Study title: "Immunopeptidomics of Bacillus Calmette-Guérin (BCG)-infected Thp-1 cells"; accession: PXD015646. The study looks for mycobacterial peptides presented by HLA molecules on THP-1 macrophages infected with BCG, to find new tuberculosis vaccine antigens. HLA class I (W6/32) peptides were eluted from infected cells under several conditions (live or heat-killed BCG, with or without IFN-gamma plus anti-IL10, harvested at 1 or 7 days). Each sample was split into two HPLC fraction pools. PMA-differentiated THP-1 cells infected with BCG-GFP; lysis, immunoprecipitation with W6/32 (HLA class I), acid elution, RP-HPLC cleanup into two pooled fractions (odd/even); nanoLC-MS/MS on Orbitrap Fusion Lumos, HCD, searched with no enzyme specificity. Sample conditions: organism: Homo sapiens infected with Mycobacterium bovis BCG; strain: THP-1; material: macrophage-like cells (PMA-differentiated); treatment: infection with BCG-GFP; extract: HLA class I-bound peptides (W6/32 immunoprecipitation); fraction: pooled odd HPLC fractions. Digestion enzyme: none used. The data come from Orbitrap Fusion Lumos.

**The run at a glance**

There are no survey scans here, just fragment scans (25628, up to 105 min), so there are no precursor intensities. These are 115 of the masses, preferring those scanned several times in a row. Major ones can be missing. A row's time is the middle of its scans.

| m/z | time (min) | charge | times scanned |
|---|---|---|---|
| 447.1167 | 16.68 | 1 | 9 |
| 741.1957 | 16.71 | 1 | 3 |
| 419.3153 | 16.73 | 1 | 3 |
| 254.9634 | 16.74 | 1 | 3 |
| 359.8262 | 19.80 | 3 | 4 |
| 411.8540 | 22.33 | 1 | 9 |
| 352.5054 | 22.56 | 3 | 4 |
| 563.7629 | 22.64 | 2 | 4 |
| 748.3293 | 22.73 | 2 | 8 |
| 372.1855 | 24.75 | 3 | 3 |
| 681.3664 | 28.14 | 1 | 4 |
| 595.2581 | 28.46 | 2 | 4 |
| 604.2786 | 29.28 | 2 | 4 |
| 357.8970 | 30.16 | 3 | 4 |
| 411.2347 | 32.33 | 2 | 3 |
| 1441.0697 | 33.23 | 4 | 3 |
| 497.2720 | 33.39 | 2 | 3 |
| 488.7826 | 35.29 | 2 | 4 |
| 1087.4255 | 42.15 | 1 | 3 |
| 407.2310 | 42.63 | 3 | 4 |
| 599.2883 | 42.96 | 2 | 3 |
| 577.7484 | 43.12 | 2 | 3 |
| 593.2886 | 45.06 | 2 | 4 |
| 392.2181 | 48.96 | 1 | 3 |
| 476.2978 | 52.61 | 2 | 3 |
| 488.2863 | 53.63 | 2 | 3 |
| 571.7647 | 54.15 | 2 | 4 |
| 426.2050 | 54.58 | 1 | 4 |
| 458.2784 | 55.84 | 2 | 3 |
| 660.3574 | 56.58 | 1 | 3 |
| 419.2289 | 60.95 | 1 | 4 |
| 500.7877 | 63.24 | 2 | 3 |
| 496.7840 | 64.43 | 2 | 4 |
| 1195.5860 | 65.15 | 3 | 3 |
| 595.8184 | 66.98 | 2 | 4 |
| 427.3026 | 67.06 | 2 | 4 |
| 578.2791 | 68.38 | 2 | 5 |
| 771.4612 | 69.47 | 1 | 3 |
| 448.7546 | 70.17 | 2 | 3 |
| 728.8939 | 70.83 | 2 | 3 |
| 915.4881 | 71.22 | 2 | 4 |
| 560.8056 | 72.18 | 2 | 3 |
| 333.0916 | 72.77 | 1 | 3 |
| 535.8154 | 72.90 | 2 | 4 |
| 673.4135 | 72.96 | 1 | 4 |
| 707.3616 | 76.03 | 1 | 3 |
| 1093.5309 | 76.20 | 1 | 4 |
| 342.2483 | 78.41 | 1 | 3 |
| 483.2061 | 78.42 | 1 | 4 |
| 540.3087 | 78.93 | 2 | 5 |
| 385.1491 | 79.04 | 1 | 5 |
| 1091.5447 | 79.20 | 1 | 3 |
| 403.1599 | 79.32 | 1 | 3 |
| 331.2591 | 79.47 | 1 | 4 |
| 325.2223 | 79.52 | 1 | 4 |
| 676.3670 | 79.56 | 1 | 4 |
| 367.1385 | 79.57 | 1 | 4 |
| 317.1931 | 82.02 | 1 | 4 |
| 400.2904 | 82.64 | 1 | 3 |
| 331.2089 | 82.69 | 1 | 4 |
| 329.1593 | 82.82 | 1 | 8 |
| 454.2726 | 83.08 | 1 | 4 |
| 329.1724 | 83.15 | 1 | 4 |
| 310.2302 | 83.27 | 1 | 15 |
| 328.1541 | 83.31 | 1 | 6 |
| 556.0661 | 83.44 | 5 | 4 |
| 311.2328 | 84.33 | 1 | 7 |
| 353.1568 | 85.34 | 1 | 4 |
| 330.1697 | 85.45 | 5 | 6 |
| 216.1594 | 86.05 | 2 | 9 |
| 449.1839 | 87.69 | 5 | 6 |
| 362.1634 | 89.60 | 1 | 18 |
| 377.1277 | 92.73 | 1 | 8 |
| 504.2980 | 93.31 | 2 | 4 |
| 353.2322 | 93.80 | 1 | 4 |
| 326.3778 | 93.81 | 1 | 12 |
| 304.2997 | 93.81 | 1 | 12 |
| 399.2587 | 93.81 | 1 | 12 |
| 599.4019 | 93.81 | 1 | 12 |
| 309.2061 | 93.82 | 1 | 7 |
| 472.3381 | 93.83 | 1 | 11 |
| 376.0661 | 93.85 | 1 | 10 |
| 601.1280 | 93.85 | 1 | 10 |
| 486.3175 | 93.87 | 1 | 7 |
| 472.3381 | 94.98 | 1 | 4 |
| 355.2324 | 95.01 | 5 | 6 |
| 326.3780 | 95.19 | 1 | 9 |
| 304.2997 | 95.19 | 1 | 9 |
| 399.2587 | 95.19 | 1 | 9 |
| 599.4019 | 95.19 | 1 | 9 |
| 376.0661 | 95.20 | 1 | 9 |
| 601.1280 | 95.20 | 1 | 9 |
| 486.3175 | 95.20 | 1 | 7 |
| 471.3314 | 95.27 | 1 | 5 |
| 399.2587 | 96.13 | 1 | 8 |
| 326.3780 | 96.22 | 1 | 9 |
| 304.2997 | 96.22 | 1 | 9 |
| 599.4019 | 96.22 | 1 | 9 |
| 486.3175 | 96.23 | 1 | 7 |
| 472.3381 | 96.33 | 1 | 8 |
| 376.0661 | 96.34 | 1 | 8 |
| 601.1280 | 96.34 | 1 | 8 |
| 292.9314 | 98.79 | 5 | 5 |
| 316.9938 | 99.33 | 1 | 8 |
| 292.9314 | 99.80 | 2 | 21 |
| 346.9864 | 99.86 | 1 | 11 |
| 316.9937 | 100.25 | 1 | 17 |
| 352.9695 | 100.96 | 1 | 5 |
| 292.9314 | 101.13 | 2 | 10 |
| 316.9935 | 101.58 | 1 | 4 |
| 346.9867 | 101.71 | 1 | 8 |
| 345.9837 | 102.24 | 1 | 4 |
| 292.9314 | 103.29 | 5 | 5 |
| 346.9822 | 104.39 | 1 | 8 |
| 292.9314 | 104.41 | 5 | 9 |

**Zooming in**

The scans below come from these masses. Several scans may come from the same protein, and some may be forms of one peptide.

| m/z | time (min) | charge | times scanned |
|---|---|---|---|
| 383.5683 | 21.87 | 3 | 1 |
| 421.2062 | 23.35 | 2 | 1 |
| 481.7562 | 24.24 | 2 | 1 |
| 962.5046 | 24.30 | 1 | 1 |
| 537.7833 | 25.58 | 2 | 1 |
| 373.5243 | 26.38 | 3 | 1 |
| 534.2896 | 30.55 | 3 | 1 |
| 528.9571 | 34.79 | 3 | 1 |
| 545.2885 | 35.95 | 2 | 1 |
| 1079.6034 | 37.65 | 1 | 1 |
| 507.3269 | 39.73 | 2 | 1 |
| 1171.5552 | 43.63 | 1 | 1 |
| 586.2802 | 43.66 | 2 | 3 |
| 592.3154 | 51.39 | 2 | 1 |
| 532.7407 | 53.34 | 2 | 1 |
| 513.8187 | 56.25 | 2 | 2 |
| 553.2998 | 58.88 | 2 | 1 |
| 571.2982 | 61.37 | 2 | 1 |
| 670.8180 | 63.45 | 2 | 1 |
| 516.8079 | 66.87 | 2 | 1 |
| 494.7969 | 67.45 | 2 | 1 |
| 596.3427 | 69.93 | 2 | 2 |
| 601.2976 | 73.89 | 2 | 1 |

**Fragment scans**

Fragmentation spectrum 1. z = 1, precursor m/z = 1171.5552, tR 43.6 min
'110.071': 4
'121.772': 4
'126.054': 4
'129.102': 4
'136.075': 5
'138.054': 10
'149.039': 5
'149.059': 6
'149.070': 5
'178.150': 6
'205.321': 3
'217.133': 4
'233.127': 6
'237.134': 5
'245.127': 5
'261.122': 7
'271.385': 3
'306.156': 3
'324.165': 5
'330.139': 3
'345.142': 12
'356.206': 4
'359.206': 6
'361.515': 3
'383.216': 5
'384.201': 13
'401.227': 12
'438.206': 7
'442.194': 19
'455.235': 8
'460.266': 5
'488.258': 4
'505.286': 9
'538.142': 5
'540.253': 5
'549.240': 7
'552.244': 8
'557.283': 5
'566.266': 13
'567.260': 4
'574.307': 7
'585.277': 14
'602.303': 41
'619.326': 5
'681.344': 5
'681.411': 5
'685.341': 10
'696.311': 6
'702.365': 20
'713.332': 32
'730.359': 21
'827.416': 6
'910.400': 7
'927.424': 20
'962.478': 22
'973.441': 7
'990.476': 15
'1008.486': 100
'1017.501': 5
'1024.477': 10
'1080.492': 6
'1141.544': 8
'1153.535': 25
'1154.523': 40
Ion assignments: 345.14 -> y2 +YY, 442.19 -> y3 +P, 927.42 -> y7, 1024.48 -> y8 +P, 245.13 -> b2 +FP, 401.23 -> b3 +R, 488.26 -> b4 +S, 602.30 -> b5 +N, 730.36 -> b6 +Q, 827.42 -> b7 +P, 990.48 -> b8 +Y, 552.24 -> y4-H2O, 910.40 -> y7-NH3, 585.28 -> b5-NH3, 713.33 -> b6-NH3, 973.44 -> b8-NH3, 217.13 -> a2, 460.27 -> a4, 574.31 -> a5, 702.37 -> a6, 962.48 -> a8, 1153.54 -> p-H2O, 1154.52 -> p-NH3, 233.13 -> int(PY-CO), 261.12 -> int(PY), 330.14 -> int(SNQ), 455.24 -> int(PRSN), 136.08 -> imm. Y
Top candidate: FPRSNQPYY
Reliability: 99%
Other possibilities: none
From: Caprin-1 (CAPRIN1, Q14444, Homo sapiens)

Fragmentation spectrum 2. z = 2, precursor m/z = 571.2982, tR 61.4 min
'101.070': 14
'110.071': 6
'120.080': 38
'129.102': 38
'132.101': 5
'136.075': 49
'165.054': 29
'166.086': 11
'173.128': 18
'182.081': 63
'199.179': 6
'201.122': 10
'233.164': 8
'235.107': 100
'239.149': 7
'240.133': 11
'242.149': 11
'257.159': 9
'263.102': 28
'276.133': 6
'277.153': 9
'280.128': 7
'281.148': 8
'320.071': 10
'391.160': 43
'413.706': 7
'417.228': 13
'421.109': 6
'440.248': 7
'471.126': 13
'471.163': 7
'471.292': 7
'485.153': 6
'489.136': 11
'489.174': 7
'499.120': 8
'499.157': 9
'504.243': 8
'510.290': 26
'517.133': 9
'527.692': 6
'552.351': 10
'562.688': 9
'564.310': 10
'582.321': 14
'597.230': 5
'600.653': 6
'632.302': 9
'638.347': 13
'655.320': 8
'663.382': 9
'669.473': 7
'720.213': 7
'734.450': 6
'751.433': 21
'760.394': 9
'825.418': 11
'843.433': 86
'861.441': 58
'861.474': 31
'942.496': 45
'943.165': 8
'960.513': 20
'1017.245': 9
Ion assignments: 182.08 -> y1 +Y, 281.15 -> y2 +V, 510.29 -> y4 +KT, 638.35 -> y5 +Q, 751.43 -> y6 +L, 440.25 -> y7^2 +Q, 263.10 -> b2 +DF, 391.16 -> b3 +Q, 504.24 -> b4 +L, 632.30 -> b5 +Q, 760.39 -> b6 +K, 861.44 -> b7 +T, 960.51 -> b8 +V, 861.47 -> y7-H2O, 843.43 -> b7-H2O, 942.50 -> b8-H2O, 235.11 -> a2, 173.13 -> int(TV-CO), 201.12 -> int(TV), 242.15 -> int(QL), 257.16 -> int(QK), 276.13 -> int(FQ), 471.29 -> int(LQKT), 101.07 -> imm. Q, 120.08 -> imm. F, 136.08 -> imm. Y
Top candidate: DFQLQKTVY
Reliability: 99%
Other possibilities: none
From: Shugoshin 2 (SGO2, Q562F6, Homo sapiens)

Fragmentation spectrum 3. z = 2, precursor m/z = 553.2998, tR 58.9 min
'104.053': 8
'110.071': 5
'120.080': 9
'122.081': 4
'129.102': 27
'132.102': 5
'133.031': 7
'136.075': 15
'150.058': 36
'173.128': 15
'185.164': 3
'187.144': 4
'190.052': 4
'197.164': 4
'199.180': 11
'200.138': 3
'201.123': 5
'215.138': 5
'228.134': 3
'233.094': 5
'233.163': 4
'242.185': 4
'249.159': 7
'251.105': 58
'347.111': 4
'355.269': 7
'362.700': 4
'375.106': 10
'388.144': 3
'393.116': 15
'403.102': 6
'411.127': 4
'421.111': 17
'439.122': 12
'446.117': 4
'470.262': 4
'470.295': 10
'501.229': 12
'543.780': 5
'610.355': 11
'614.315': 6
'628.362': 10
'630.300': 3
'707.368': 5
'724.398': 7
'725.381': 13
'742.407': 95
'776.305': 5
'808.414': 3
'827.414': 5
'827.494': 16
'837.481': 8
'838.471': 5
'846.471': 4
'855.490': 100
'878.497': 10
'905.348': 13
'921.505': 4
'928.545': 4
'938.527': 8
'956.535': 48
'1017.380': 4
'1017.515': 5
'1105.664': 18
Ion assignments: 150.06 -> y1 +M, 251.11 -> y2 +T, 242.19 -> b2 +KL, 355.27 -> b3 +I, 470.30 -> b4 +D, 628.36 -> b6 +GT, 742.41 -> b7 +N, 855.49 -> b8 +I, 956.54 -> b9 +T, 233.09 -> y2-H2O, 610.36 -> b6-H2O, 724.40 -> b7-H2O, 725.38 -> b7-NH3, 362.70 -> b7-H2O^2, 837.48 -> b8-H2O, 838.47 -> b8-NH3, 938.53 -> b9-H2O, 470.26 -> b9-NH3^2, 827.49 -> a8, 928.55 -> a9, 187.14 -> int(IT-CO), 200.14 -> int(NI-CO), 215.14 -> int(IT), 228.13 -> int(NI), 388.14 -> int(DGTN), 104.05 -> imm. M
Top candidate: KLIDGTNITM
Reliability: 99%
Other possibilities: none
From: Katanin-interacting protein (KATNIP, O60303, Homo sapiens)

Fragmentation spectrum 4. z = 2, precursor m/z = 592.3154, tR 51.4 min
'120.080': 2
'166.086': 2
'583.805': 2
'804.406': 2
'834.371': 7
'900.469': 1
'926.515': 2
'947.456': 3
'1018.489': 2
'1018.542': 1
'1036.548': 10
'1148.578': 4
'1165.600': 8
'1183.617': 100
Ion assignments: 166.09 -> y1 +F, 926.52 -> y7, 804.41 -> b6, 1018.54 -> b8 +IT, 900.47 -> b7-NH3, 583.81 -> p-NH3^2, 1183.62 -> p, 120.08 -> imm. F
Top candidate: QERSFRITF
Reliability: 90%
Other possibilities: none
From: Nuclear pore glycoprotein p62 (NUP62, P37198, Homo sapiens)

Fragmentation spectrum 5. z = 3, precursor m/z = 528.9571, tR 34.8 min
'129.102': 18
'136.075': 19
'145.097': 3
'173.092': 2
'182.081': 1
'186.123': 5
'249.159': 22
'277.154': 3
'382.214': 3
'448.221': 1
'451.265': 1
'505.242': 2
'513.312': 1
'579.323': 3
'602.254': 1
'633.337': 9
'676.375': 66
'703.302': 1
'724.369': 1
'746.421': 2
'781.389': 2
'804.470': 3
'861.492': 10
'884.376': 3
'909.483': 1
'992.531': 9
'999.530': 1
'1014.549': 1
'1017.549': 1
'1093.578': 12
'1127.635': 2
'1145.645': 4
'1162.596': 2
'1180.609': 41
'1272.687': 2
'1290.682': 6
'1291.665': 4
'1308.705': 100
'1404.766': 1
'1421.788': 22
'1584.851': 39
Ion assignments: 182.08 -> y1 +Y, 451.27 -> y3 +RL, 579.32 -> y4 +Q, 676.38 -> y5 +P, 804.47 -> y6 +K, 861.49 -> y7 +G, 992.53 -> y8 +M, 1093.58 -> y9 +T, 1180.61 -> y10 +S, 1308.71 -> y11 +K, 1421.79 -> y12 +I, 277.15 -> b2 +YI, 724.37 -> b6, 781.39 -> b7 +G, 909.48 -> b8 +K, 1162.60 -> y10-H2O, 1404.77 -> y12-NH3, 1272.69 -> b11-H2O, 249.16 -> a2, 1584.85 -> p, 186.12 -> int(GK), 448.22 -> int(KSTM), 136.08 -> imm. Y
Top candidate: YIKSTMGKPQRLY
Reliability: 99%
Other possibilities: none
From: Large ribosomal subunit protein uL1 (RPL10A, P62906, Homo sapiens)

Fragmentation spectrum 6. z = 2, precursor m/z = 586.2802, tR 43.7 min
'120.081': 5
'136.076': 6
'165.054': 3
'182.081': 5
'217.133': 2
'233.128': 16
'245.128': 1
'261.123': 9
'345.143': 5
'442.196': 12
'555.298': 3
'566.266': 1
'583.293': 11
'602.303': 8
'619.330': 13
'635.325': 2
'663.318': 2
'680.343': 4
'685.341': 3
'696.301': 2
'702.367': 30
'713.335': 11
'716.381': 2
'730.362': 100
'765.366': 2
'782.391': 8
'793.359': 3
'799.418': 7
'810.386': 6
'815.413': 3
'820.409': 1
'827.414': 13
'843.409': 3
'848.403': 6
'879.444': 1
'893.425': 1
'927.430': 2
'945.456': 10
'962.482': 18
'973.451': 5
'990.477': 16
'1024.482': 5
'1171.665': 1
The same neutral mass as scan 1, at another charge and at about the same time. Recurring here: that scan's b5, b6, b7, b8, y2, y3, y7 and y8.
Ion assignments: 182.08 -> y1 +Y, 345.14 -> y2 +Y, 442.20 -> y3 +P, 927.43 -> y7, 1024.48 -> y8 +P, 245.13 -> b2 +FP, 602.30 -> b5 +RSN, 730.36 -> b6 +Q, 827.41 -> b7 +P, 990.48 -> b8 +Y, 713.34 -> b6-NH3, 810.39 -> b7-NH3, 973.45 -> b8-NH3, 217.13 -> a2, 702.37 -> a6, 799.42 -> a7, 962.48 -> a8, 233.13 -> int(PY-CO), 261.12 -> int(PY), 583.29 -> int(PRSNQ), 680.34 -> int(PRSNQP), 120.08 -> imm. F, 136.08 -> imm. Y
Top candidate: FPRSNQPYY
Reliability: 99%
Other possibilities: none
From: Caprin-1 (CAPRIN1, Q14444, Homo sapiens)

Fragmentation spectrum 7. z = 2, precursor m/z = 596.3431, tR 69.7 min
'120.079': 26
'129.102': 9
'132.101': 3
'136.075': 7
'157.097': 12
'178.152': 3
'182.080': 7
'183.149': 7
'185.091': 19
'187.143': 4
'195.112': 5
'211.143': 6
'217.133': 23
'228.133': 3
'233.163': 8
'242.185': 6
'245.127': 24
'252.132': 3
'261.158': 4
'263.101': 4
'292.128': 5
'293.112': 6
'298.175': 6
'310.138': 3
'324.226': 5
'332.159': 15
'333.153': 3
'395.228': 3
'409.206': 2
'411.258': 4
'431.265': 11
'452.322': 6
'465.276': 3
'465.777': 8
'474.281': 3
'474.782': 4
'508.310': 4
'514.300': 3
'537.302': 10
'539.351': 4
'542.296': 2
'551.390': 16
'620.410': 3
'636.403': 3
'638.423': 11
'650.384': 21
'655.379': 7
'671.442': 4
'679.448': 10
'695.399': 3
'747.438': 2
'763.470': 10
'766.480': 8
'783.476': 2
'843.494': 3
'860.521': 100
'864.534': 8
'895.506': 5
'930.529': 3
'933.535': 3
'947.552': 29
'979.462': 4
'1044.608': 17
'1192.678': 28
Ion assignments: 182.08 -> y1 +Y, 310.14 -> y2 +Q, 409.21 -> y3 +V, 537.30 -> y4 +K, 650.38 -> y5 +L, 763.47 -> y6 +I, 860.52 -> y7 +P, 947.55 -> y8 +S, 474.28 -> y8^2, 1044.61 -> y9 +P, 245.13 -> b2 +FP, 332.16 -> b3 +S, 542.30 -> b5 +PI, 655.38 -> b6 +L, 783.48 -> b7 +K, 292.13 -> y2-H2O, 293.11 -> y2-NH3, 843.49 -> y7-NH3, 930.53 -> y8-NH3, 465.28 -> y8-H2O^2, 864.53 -> b8-H2O, 217.13 -> a2, 514.30 -> a5, 157.10 -> int(PS-CO), 183.15 -> int(PI-CO), 185.09 -> int(PS), 211.14 -> int(PI), 228.13 -> int(VQ), 242.19 -> int(LK), 298.18 -> int(SPI), 324.23 -> int(PIL), 395.23 -> int(PSPI), 411.26 -> int(SPIL), 452.32 -> int(PILK), 508.31 -> int(PSPIL), 551.39 -> int(PILKV), 636.40 -> int(PSPILK), 679.45 -> int(PILKVQ), 120.08 -> imm. F, 136.08 -> imm. Y
Top candidate: FPSPILKVQY
Reliability: 99%
Other possibilities: none
From: Retinoblastoma-binding protein 5 (RBBP5, Q15291, Homo sapiens)

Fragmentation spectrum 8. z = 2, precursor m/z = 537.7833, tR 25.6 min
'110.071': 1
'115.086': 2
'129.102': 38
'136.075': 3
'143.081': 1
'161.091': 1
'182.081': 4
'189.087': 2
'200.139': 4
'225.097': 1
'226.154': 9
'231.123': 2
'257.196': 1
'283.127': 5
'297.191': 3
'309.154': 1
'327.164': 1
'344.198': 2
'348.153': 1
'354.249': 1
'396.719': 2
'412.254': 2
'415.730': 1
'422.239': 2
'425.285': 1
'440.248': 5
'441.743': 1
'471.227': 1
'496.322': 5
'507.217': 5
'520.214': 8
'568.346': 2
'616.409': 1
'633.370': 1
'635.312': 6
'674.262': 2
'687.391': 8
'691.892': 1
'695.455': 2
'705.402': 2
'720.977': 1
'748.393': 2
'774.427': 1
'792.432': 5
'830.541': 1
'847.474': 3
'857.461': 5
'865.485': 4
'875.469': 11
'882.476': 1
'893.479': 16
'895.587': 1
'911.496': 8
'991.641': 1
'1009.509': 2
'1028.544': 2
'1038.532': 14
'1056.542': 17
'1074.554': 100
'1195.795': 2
Ion assignments: 182.08 -> y1 +Y, 283.13 -> y2 +T, 507.22 -> y4 +HS, 635.31 -> y5 +K, 748.39 -> y6 +L, 327.16 -> b3 +[Gln->pyro-Glu]-QSK, 440.25 -> b4 +L, 568.35 -> b5 +K, 705.40 -> b6 +H, 792.43 -> b7 +S, 396.72 -> b7^2, 893.48 -> b8 +T, 309.15 -> b3-H2O, 422.24 -> b4-H2O, 687.39 -> b6-H2O, 344.20 -> b6-H2O^2, 774.43 -> b7-H2O, 875.47 -> b8-H2O, 412.25 -> a4, 865.49 -> a8, 1074.55 -> p, 110.07 -> imm. H, 136.08 -> imm. Y
Top candidate: [Gln->pyro-Glu]-QSKLKHSTY
Reliability: 99%
Other possibilities: none
From: WD repeat-containing protein 31 (WDR31, Q8NA23, Homo sapiens)

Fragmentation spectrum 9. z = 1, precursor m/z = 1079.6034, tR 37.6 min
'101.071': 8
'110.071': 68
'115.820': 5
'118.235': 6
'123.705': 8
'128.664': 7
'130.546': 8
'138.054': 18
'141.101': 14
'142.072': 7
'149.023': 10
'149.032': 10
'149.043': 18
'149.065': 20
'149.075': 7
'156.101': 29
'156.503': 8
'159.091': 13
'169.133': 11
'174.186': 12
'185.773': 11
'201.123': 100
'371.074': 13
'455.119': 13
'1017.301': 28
Ion assignments: 149.08 -> y1 +M-[Amidated], 201.12 -> b2 +SL
Top candidate: SLARYAGVLM-[Amidated]
Reliability: 45%
Other possibilities: none
From: Molybdopterin dinucleotide-binding protein (A5708_19825, A0A1A2YZN1, Mycobacterium colombiense), if the peptide is right

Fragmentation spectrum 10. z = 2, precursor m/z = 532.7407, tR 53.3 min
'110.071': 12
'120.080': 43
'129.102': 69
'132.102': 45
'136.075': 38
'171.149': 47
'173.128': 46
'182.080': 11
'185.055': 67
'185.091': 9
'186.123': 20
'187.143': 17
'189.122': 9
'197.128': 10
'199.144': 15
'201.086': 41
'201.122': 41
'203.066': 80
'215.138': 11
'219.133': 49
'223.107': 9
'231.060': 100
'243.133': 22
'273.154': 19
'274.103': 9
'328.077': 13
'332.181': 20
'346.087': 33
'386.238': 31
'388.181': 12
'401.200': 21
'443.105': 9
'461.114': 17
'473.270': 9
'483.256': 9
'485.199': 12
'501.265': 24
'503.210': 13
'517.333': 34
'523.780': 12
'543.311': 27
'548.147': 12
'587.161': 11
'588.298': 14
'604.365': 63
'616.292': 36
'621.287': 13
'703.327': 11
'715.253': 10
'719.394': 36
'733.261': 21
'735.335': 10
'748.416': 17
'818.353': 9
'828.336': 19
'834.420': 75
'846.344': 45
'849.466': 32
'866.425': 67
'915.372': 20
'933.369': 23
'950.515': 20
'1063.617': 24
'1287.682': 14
Ion assignments: 132.10 -> y1 +L, 219.13 -> y2 +S, 517.33 -> y5 +GKI, 604.37 -> y6 +S, 719.39 -> y7 +D, 834.42 -> y8 +D, 231.06 -> b2 +DD, 346.09 -> b3 +D, 461.11 -> b4 +D, 548.15 -> b5 +S, 733.26 -> b7 +GK, 846.34 -> b8 +I, 933.37 -> b9 +S, 201.12 -> y2-H2O, 328.08 -> b3-H2O, 443.11 -> b4-H2O, 587.16 -> b6-H2O, 715.25 -> b7-H2O, 828.34 -> b8-H2O, 915.37 -> b9-H2O, 203.07 -> a2, 818.35 -> a8, 186.12 -> int(GK), 273.15 -> int(SGK), 386.24 -> int(SGKI), 388.18 -> int(DSGK)
Top candidate: DDDDSGKISL
Reliability: 99%
Other possibilities: none
From: Centrin-3 (CETN3, O15182, Homo sapiens)

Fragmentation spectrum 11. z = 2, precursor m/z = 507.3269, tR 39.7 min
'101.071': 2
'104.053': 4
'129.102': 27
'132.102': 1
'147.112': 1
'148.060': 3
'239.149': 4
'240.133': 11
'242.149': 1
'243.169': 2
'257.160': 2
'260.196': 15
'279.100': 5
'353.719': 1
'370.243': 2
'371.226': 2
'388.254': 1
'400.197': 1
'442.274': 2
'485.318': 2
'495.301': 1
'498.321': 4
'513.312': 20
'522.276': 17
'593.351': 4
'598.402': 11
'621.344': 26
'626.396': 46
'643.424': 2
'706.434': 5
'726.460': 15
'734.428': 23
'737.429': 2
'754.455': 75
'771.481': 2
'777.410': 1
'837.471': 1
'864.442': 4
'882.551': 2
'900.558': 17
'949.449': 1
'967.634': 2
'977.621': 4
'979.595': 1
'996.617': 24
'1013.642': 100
Ion assignments: 132.10 -> y1 +L, 260.20 -> y2 +K, 388.25 -> y3 +Q, 442.27 -> b4, 513.31 -> b5 +A, 257.16 -> b5^2, 626.40 -> b6 +L, 754.46 -> b7 +Q, 882.55 -> b8 +K, 243.17 -> y2-NH3, 370.24 -> y3-H2O, 371.23 -> y3-NH3, 495.30 -> b5-H2O, 737.43 -> b7-NH3, 485.32 -> a5, 598.40 -> a6, 726.46 -> a7, 498.32 -> p-H2O^2, 1013.64 -> p, 101.07 -> imm. Q
Top candidate: RLATALQKL
Reliability: 99%
Other possibilities: none
From: Tropomyosin alpha-4 chain (TPM4, P67936, Homo sapiens) (or a close relative)

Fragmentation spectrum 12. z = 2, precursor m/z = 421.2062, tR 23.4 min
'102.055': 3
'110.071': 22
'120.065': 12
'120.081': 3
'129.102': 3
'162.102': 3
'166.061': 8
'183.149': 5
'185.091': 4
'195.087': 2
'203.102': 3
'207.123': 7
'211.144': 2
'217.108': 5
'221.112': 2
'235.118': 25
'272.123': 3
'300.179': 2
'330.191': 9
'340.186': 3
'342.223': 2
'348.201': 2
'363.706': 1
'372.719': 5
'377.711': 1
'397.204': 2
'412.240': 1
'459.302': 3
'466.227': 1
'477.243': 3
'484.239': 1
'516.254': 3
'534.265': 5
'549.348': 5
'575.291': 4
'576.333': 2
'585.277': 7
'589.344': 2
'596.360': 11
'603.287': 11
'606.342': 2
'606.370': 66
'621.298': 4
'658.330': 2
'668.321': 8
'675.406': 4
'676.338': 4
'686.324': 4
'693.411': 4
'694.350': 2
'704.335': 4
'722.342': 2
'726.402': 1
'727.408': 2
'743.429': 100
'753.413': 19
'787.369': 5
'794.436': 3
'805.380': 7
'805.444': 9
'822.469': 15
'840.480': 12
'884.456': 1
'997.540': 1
Ion assignments: 120.07 -> y1 +T, 221.11 -> y2 +T, 235.12 -> b2 +HP, 348.20 -> b3 +I, 477.24 -> b4 +E, 534.27 -> b5 +G, 621.30 -> b6 +S, 722.34 -> b7 +T, 102.06 -> y1-H2O, 203.10 -> y2-H2O, 217.11 -> b2-H2O, 330.19 -> b3-H2O, 516.25 -> b5-H2O, 603.29 -> b6-H2O, 207.12 -> a2, 694.35 -> a7, 340.19 -> int(PIE), 397.20 -> int(PIEG), 484.24 -> int(PIEGS), 110.07 -> imm. H
Top candidate: HPIEGSTT
Reliability: 98%
Other possibilities: none
From: Fatty acid synthase (FASN, P49327, Homo sapiens)

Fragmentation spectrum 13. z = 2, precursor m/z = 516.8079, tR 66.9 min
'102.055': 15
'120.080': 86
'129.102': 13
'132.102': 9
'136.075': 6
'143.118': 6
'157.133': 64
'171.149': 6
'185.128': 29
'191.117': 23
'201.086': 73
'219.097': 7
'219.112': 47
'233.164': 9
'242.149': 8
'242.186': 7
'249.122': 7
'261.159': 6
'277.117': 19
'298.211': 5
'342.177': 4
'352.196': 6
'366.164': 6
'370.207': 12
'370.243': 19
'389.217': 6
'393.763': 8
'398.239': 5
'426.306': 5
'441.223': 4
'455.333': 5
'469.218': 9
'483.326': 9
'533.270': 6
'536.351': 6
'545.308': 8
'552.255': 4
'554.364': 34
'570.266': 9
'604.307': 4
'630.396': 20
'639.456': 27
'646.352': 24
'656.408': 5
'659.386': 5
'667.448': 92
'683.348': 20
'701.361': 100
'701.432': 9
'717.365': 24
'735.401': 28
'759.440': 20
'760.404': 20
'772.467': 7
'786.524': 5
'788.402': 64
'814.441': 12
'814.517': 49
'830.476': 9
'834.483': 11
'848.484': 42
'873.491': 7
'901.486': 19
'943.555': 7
Ion assignments: 219.10 -> y2 +EA, 366.16 -> y3 +F, 735.40 -> y6 +KQL, 848.48 -> y7 +I, 185.13 -> b2 +AL, 298.21 -> b3 +I, 426.31 -> b4 +K, 554.36 -> b5 +Q, 667.45 -> b6 +L, 814.52 -> b7 +F, 943.56 -> b8 +E, 201.09 -> y2-H2O, 830.48 -> y7-H2O, 536.35 -> b5-H2O, 157.13 -> a2, 639.46 -> a6, 786.52 -> a7, 233.16 -> int(LF-CO), 242.15 -> int(QL), 242.19 -> int(IK), 249.12 -> int(FE-CO), 261.16 -> int(LF), 277.12 -> int(FE), 370.24 -> int(IKQ), 389.22 -> int(QLF), 483.33 -> int(LIKQ), 102.06 -> imm. E, 120.08 -> imm. F
Top candidate: ALIKQLFEA
Reliability: 99%
Other possibilities: none
From: Suppressor APC domain-containing protein 2 (SAPCD2, Q86UD0, Homo sapiens)

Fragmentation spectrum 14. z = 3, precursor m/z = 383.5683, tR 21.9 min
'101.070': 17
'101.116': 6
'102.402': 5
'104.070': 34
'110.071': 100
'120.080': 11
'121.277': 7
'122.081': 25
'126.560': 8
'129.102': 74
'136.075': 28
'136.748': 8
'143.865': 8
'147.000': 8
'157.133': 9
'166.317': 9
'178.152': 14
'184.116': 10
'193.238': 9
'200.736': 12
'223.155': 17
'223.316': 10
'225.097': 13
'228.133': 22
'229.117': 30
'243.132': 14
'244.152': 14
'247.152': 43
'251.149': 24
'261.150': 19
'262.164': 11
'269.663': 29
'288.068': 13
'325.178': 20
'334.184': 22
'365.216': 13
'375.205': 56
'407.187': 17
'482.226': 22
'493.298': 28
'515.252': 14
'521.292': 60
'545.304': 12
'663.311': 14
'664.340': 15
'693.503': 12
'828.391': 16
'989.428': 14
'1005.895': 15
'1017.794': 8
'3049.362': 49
Ion assignments: none made
Top candidate: not identified

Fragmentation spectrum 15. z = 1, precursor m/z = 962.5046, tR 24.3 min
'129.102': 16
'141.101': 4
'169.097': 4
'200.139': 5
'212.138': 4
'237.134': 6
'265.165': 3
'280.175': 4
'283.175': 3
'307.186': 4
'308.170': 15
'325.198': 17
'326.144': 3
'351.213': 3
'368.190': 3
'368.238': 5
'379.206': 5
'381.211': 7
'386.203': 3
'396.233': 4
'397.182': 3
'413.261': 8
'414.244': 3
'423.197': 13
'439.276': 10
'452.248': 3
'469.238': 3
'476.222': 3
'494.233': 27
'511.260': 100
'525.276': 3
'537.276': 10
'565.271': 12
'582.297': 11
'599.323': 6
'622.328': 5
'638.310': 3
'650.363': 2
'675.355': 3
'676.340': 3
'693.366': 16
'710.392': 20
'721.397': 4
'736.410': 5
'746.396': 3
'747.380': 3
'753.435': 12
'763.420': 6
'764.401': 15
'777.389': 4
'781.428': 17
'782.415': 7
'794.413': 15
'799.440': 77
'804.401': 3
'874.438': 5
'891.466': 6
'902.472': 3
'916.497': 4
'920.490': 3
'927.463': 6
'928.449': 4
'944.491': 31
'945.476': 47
Ion assignments: 381.21 -> y3 +KAY, 452.25 -> y4 +A, 638.31 -> y6 +AD, 794.41 -> y7 +R, 891.47 -> y8 +P, 169.10 -> b2 +AP, 325.20 -> b3 +R, 396.23 -> b4 +A, 511.26 -> b5 +D, 582.30 -> b6 +A, 710.39 -> b7 +K, 781.43 -> b8 +A, 777.39 -> y7-NH3, 874.44 -> y8-NH3, 379.21 -> b4-NH3, 494.23 -> b5-NH3, 565.27 -> b6-NH3, 693.37 -> b7-NH3, 763.42 -> b8-H2O, 764.40 -> b8-NH3, 141.10 -> a2, 368.24 -> a4, 753.44 -> a8, 944.49 -> p-H2O, 945.48 -> p-NH3, 200.14 -> int(AK), 386.20 -> int(ADAK)
Top candidate: APRADAKAY
Reliability: 99%
Other possibilities: none
From: Plectin (PLEC, Q15149, Homo sapiens)

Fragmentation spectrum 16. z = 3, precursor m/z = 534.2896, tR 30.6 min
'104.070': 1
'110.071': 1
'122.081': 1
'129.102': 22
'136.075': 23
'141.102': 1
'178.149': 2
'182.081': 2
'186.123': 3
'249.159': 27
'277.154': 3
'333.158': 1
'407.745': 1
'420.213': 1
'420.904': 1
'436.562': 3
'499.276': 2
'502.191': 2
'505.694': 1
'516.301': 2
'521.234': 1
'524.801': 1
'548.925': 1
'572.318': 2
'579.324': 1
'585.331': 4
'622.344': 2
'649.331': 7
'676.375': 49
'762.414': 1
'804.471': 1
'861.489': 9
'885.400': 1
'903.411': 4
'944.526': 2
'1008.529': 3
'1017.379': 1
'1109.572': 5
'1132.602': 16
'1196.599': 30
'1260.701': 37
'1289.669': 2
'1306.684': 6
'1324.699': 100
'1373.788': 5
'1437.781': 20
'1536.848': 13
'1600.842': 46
Compared with scan 5, this peptide measures about 16.00 Da heavier. Recurring here: scan 5's b2, y1, y4, y5, y6 and y7. Moved by the same mass: scan 5's y8 to 1008.53, y9 to 1109.57, y10 to 1196.60, y11 to 1324.70, y12 to 1437.78.
Ion assignments: 182.08 -> y1 +Y, 579.32 -> y4 +QRL, 676.38 -> y5 +P, 804.47 -> y6 +K, 861.49 -> y7 +G, 1008.53 -> y8 +M[Oxidation], 1109.57 -> y9 +T, 1196.60 -> y10 +S, 1324.70 -> y11 +K, 1437.78 -> y12 +I, 277.15 -> b2 +YI, 1306.68 -> b11, 944.53 -> y8-CH4SO, 1132.60 -> y10-CH4SO, 1260.70 -> y11-CH4SO, 1373.79 -> y12-CH4SO, 1289.67 -> b11-NH3, 249.16 -> a2, 1600.84 -> p, 186.12 -> int(GK), 333.16 -> int(M[Oxidation]GK), 136.08 -> imm. Y
Top candidate: YIKSTM[Oxidation]GKPQRLY
Reliability: 99%
Other possibilities: none
From: Large ribosomal subunit protein uL1 (RPL10A, P62906, Homo sapiens)

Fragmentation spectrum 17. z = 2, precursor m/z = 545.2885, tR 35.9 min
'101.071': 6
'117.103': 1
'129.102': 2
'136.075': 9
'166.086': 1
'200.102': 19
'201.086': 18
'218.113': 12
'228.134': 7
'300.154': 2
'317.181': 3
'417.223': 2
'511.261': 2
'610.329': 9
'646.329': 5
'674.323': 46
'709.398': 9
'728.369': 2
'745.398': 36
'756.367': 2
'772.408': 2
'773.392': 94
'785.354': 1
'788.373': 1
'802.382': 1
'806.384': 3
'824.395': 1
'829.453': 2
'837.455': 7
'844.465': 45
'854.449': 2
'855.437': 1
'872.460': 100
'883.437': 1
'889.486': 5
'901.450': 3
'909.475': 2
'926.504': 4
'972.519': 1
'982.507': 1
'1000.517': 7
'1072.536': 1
Ion assignments: 218.11 -> y2 +QA, 317.18 -> y3 +V, 829.45 -> y7, 926.50 -> y8 +P, 417.22 -> b3 +YPR, 674.32 -> b5 +QE, 773.39 -> b6 +V, 872.46 -> b7 +V, 1000.52 -> b8 +Q, 200.10 -> y2-H2O, 201.09 -> y2-NH3, 300.15 -> y3-NH3, 909.48 -> y8-NH3, 756.37 -> b6-NH3, 854.45 -> b7-H2O, 855.44 -> b7-NH3, 982.51 -> b8-H2O, 646.33 -> a5, 745.40 -> a6, 844.47 -> a7, 972.52 -> a8, 228.13 -> int(VQ), 511.26 -> int(PRQE), 610.33 -> int(PRQEV), 709.40 -> int(PRQEVV), 101.07 -> imm. Q, 136.08 -> imm. Y
Top candidate: YPRQEVVQA
Reliability: 99%
Other possibilities: none
From: V-type proton ATPase 116 kDa subunit a 3 (TCIRG1, Q13488, Homo sapiens)

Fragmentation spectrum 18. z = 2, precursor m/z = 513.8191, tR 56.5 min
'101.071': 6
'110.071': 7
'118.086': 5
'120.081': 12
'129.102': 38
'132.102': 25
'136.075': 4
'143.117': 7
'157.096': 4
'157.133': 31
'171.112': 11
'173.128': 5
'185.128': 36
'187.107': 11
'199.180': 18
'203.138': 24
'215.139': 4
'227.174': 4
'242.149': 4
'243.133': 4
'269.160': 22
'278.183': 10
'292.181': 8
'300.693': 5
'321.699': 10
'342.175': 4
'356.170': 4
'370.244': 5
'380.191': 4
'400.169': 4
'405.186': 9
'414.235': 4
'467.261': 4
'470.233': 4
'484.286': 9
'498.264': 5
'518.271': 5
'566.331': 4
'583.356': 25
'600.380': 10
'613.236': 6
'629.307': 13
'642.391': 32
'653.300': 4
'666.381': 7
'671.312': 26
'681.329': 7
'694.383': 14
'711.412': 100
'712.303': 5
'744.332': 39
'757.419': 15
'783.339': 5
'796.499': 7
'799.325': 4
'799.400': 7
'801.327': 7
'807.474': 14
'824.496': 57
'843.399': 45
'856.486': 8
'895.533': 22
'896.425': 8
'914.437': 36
Ion assignments: 132.10 -> y1 +L, 203.14 -> y2 +A, 370.24 -> b3 +KLQ, 484.29 -> b4 +N, 583.36 -> b5 +V, 292.18 -> b5^2, 711.41 -> b6 +Q, 824.50 -> b7 +I, 895.53 -> b8 +A, 185.13 -> y2-H2O, 467.26 -> b4-NH3, 566.33 -> b5-NH3, 694.38 -> b6-NH3, 807.47 -> b7-NH3, 796.50 -> a7, 342.18 -> int(QNV), 470.23 -> int(QNVQ), 101.07 -> imm. Q
Top candidate: KLQNVQIAL
Reliability: 99%
Other possibilities: none
From: Plectin (PLEC, Q15149, Homo sapiens)

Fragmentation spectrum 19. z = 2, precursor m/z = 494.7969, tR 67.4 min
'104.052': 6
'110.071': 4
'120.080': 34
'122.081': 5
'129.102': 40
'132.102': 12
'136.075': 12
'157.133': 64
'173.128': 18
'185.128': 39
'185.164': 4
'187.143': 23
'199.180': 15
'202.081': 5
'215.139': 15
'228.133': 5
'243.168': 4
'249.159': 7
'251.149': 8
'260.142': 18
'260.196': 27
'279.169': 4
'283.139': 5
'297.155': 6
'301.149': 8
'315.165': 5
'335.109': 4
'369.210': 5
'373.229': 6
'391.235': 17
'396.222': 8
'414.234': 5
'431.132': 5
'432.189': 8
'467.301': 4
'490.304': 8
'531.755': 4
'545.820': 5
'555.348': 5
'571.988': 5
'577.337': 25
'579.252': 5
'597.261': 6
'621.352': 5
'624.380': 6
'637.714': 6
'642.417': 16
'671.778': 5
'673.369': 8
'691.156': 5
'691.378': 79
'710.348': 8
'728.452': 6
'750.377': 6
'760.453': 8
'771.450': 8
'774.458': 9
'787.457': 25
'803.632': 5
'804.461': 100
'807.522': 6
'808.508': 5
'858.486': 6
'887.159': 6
Ion assignments: 132.10 -> y1 +I, 260.20 -> y2 +K, 391.24 -> y3 +M, 490.30 -> y4 +V, 577.34 -> y5 +S, 691.38 -> y6 +N, 804.46 -> y7 +I, 185.13 -> b2 +AL, 243.17 -> y2-NH3, 673.37 -> y6-H2O, 157.13 -> a2, 202.08 -> int(NS), 228.13 -> int(IN), 260.14 -> int(MK), 283.14 -> int(NSV-H2O), 297.16 -> int(INS-H2O), 301.15 -> int(NSV), 315.17 -> int(INS), 414.23 -> int(INSV), 432.19 -> int(NSVM), 104.05 -> imm. M
Top candidate: ALINSVMKI
Reliability: 99%
Other possibilities: none
From: Lysosomal-trafficking regulator (LYST, Q99698, Homo sapiens)

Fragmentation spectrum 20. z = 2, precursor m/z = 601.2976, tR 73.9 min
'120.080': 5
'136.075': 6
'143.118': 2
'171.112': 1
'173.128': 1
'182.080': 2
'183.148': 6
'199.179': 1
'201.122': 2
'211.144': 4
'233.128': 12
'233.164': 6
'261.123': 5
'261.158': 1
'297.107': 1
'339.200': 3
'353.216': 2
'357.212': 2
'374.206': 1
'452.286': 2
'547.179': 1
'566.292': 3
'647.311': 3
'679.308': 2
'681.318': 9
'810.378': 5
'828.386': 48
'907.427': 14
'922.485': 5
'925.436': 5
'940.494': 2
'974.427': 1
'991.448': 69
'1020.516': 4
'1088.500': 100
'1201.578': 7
Ion assignments: 182.08 -> y1 +Y, 297.11 -> y2 +D, 566.29 -> y4 +RL, 681.32 -> y5 +D, 828.39 -> y6 +F, 991.45 -> y7 +Y, 1088.50 -> y8 +P, 211.14 -> b2 +LP, 374.21 -> b3 +Y, 1020.52 -> b8, 810.38 -> y6-H2O, 974.43 -> y7-NH3, 183.15 -> a2, 1201.58 -> p, 233.13 -> int(PY-CO), 261.12 -> int(PY), 120.08 -> imm. F, 136.08 -> imm. Y
Top candidate: LPYFDRLDY
Reliability: 99%
Other possibilities: none
From: NADH dehydrogenase [ubiquinone] iron-sulfur protein 2, mitochondrial (NDUFS2, O75306, Homo sapiens)

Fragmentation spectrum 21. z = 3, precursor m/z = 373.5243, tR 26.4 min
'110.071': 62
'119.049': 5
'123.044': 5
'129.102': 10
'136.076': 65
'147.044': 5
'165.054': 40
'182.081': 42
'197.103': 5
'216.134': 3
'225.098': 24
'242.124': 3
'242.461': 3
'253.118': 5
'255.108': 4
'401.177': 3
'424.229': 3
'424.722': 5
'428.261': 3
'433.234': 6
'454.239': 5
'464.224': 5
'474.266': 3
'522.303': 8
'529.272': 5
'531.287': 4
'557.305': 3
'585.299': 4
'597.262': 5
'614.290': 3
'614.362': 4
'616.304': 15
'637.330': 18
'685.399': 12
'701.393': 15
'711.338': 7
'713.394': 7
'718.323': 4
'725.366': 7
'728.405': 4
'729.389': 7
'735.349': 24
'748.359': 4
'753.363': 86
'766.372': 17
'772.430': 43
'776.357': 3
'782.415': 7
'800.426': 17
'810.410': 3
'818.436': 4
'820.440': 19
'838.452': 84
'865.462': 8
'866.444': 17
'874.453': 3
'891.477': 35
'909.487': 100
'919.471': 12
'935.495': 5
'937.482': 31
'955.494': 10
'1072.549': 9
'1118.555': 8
Ion assignments: 182.08 -> y1 +Y, 253.12 -> y2 +A, 522.30 -> y4 +RL, 637.33 -> y5 +D, 766.37 -> y6 +E, 225.10 -> b2 +HS, 597.26 -> b5 +KED, 753.36 -> b6 +R, 866.44 -> b7 +L, 937.48 -> b8 +A, 748.36 -> y6-H2O, 464.22 -> b4-H2O, 735.35 -> b6-H2O, 424.72 -> b7-H2O^2, 919.47 -> b8-H2O, 197.10 -> a2, 725.37 -> a6, 838.45 -> a7, 909.49 -> a8, 1118.56 -> p, 216.13 -> int(SK), 401.18 -> int(EDR), 529.27 -> int(KEDR), 110.07 -> imm. H, 136.08 -> imm. Y
Top candidate: HSKEDRLAY
Reliability: 99%
Other possibilities: none
From: Transmembrane protein 101 (TMEM101, Q96IK0, Homo sapiens)

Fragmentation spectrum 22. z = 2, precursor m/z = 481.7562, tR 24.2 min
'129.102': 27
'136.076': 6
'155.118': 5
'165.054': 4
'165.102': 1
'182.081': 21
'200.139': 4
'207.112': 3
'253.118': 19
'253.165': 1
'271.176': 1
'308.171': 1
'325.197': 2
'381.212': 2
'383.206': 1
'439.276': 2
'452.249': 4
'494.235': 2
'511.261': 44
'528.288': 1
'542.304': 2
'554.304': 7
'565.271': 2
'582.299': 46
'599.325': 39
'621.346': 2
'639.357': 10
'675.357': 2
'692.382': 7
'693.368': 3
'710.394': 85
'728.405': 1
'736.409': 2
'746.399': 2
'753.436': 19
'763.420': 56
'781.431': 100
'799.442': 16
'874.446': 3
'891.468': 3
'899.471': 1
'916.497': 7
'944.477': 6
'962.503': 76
The same neutral mass as scan 15, at another charge and at about the same time. The peaks in common include that scan's b3, b5, b6, b7, b8, y3, y4 and y8.
Ion assignments: 182.08 -> y1 +Y, 253.12 -> y2 +A, 381.21 -> y3 +K, 452.25 -> y4 +A, 891.47 -> y8, 325.20 -> b3 +APR, 511.26 -> b5 +AD, 582.30 -> b6 +A, 710.39 -> b7 +K, 781.43 -> b8 +A, 874.45 -> y8-NH3, 308.17 -> b3-NH3, 494.24 -> b5-NH3, 565.27 -> b6-NH3, 692.38 -> b7-H2O, 693.37 -> b7-NH3, 763.42 -> b8-H2O, 554.30 -> a6, 753.44 -> a8, 962.50 -> p, 200.14 -> int(AK), 271.18 -> int(AKA), 639.36 -> int(PRADAK), 136.08 -> imm. Y
Top candidate: APRADAKAY
Reliability: 99%
Other possibilities: none
From: Plectin (PLEC, Q15149, Homo sapiens)

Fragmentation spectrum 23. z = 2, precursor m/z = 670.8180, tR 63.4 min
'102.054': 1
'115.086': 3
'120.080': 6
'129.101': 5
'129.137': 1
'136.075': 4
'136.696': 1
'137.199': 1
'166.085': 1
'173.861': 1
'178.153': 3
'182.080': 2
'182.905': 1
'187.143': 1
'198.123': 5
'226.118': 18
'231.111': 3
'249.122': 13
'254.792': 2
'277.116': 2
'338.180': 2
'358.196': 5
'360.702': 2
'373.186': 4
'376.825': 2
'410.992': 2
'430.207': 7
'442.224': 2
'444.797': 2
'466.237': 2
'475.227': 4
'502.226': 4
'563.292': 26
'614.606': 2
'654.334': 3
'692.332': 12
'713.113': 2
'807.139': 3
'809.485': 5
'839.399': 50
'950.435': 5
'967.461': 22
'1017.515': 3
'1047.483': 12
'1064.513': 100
Ion assignments: 182.08 -> y1 +Y, 338.18 -> y2 +R, 466.24 -> y3 +Q, 563.29 -> y4 +P, 692.33 -> y5 +E, 839.40 -> y6 +F, 967.46 -> y7 +Q, 1064.51 -> y8 +P, 277.12 -> b2 +EF, 502.23 -> b4 +PQ, 950.44 -> y7-NH3, 475.23 -> y7-H2O^2, 1047.48 -> y8-NH3, 102.05 -> a1, 249.12 -> a2, 198.12 -> int(PQ-CO), 226.12 -> int(PQ), 373.19 -> int(FPQ), 120.08 -> imm. F, 136.08 -> imm. Y
Top candidate: EFPQFEPQRY
Reliability: 99%
Other possibilities: none
From: E3 ubiquitin ligase TRAF3IP2 (TRAF3IP2, O43734, Homo sapiens)

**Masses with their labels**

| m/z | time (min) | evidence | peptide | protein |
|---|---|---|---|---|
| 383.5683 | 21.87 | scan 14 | unknown | - |
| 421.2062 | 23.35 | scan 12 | HPIEGSTT | FASN |
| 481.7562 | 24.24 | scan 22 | APRADAKAY | PLEC |
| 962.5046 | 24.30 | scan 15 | APRADAKAY | PLEC |
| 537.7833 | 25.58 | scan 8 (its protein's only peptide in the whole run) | [Gln->pyro-Glu]-QSKLKHSTY | WDR31 (rests on one peptide) |
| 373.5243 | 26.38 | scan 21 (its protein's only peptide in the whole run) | HSKEDRLAY | TMEM101 (rests on one peptide) |
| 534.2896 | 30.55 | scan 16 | YIKSTM[Oxidation]GKPQRLY | RPL10A |
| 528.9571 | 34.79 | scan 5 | YIKSTMGKPQRLY | RPL10A |
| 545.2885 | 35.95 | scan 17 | YPRQEVVQA | TCIRG1 |
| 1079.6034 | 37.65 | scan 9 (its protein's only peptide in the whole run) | SLARYAGVLM-[Amidated] (only a guess) | Molybdopterin dinucleotide-binding protein (A0A1A2YZN1), if the peptide is right (rests on one peptide) |
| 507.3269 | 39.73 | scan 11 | RLATALQKL | TPM4 (or a close relative) |
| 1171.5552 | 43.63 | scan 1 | FPRSNQPYY | CAPRIN1 |
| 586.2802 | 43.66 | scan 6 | FPRSNQPYY | CAPRIN1 |
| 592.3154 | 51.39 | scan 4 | QERSFRITF | NUP62 |
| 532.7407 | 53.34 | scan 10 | DDDDSGKISL | CETN3 |
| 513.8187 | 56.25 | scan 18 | KLQNVQIAL | PLEC |
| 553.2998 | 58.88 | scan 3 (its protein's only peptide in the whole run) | KLIDGTNITM | KATNIP (rests on one peptide) |
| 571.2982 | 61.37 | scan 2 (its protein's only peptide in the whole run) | DFQLQKTVY | SGO2 (rests on one peptide) |
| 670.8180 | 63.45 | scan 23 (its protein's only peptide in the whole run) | EFPQFEPQRY | TRAF3IP2 (rests on one peptide) |
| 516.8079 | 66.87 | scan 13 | ALIKQLFEA | SAPCD2 |
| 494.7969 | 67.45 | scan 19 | ALINSVMKI | LYST |
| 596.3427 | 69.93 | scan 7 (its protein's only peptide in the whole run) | FPSPILKVQY | RBBP5 (rests on one peptide) |
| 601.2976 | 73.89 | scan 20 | LPYFDRLDY | NDUFS2 |

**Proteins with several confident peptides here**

- Scans 15, 18 and 22: 2 peptides of Plectin (PLEC, Q15149, Homo sapiens). These scans cover residues 236-244 and 3310-3318 of its 4684 residues.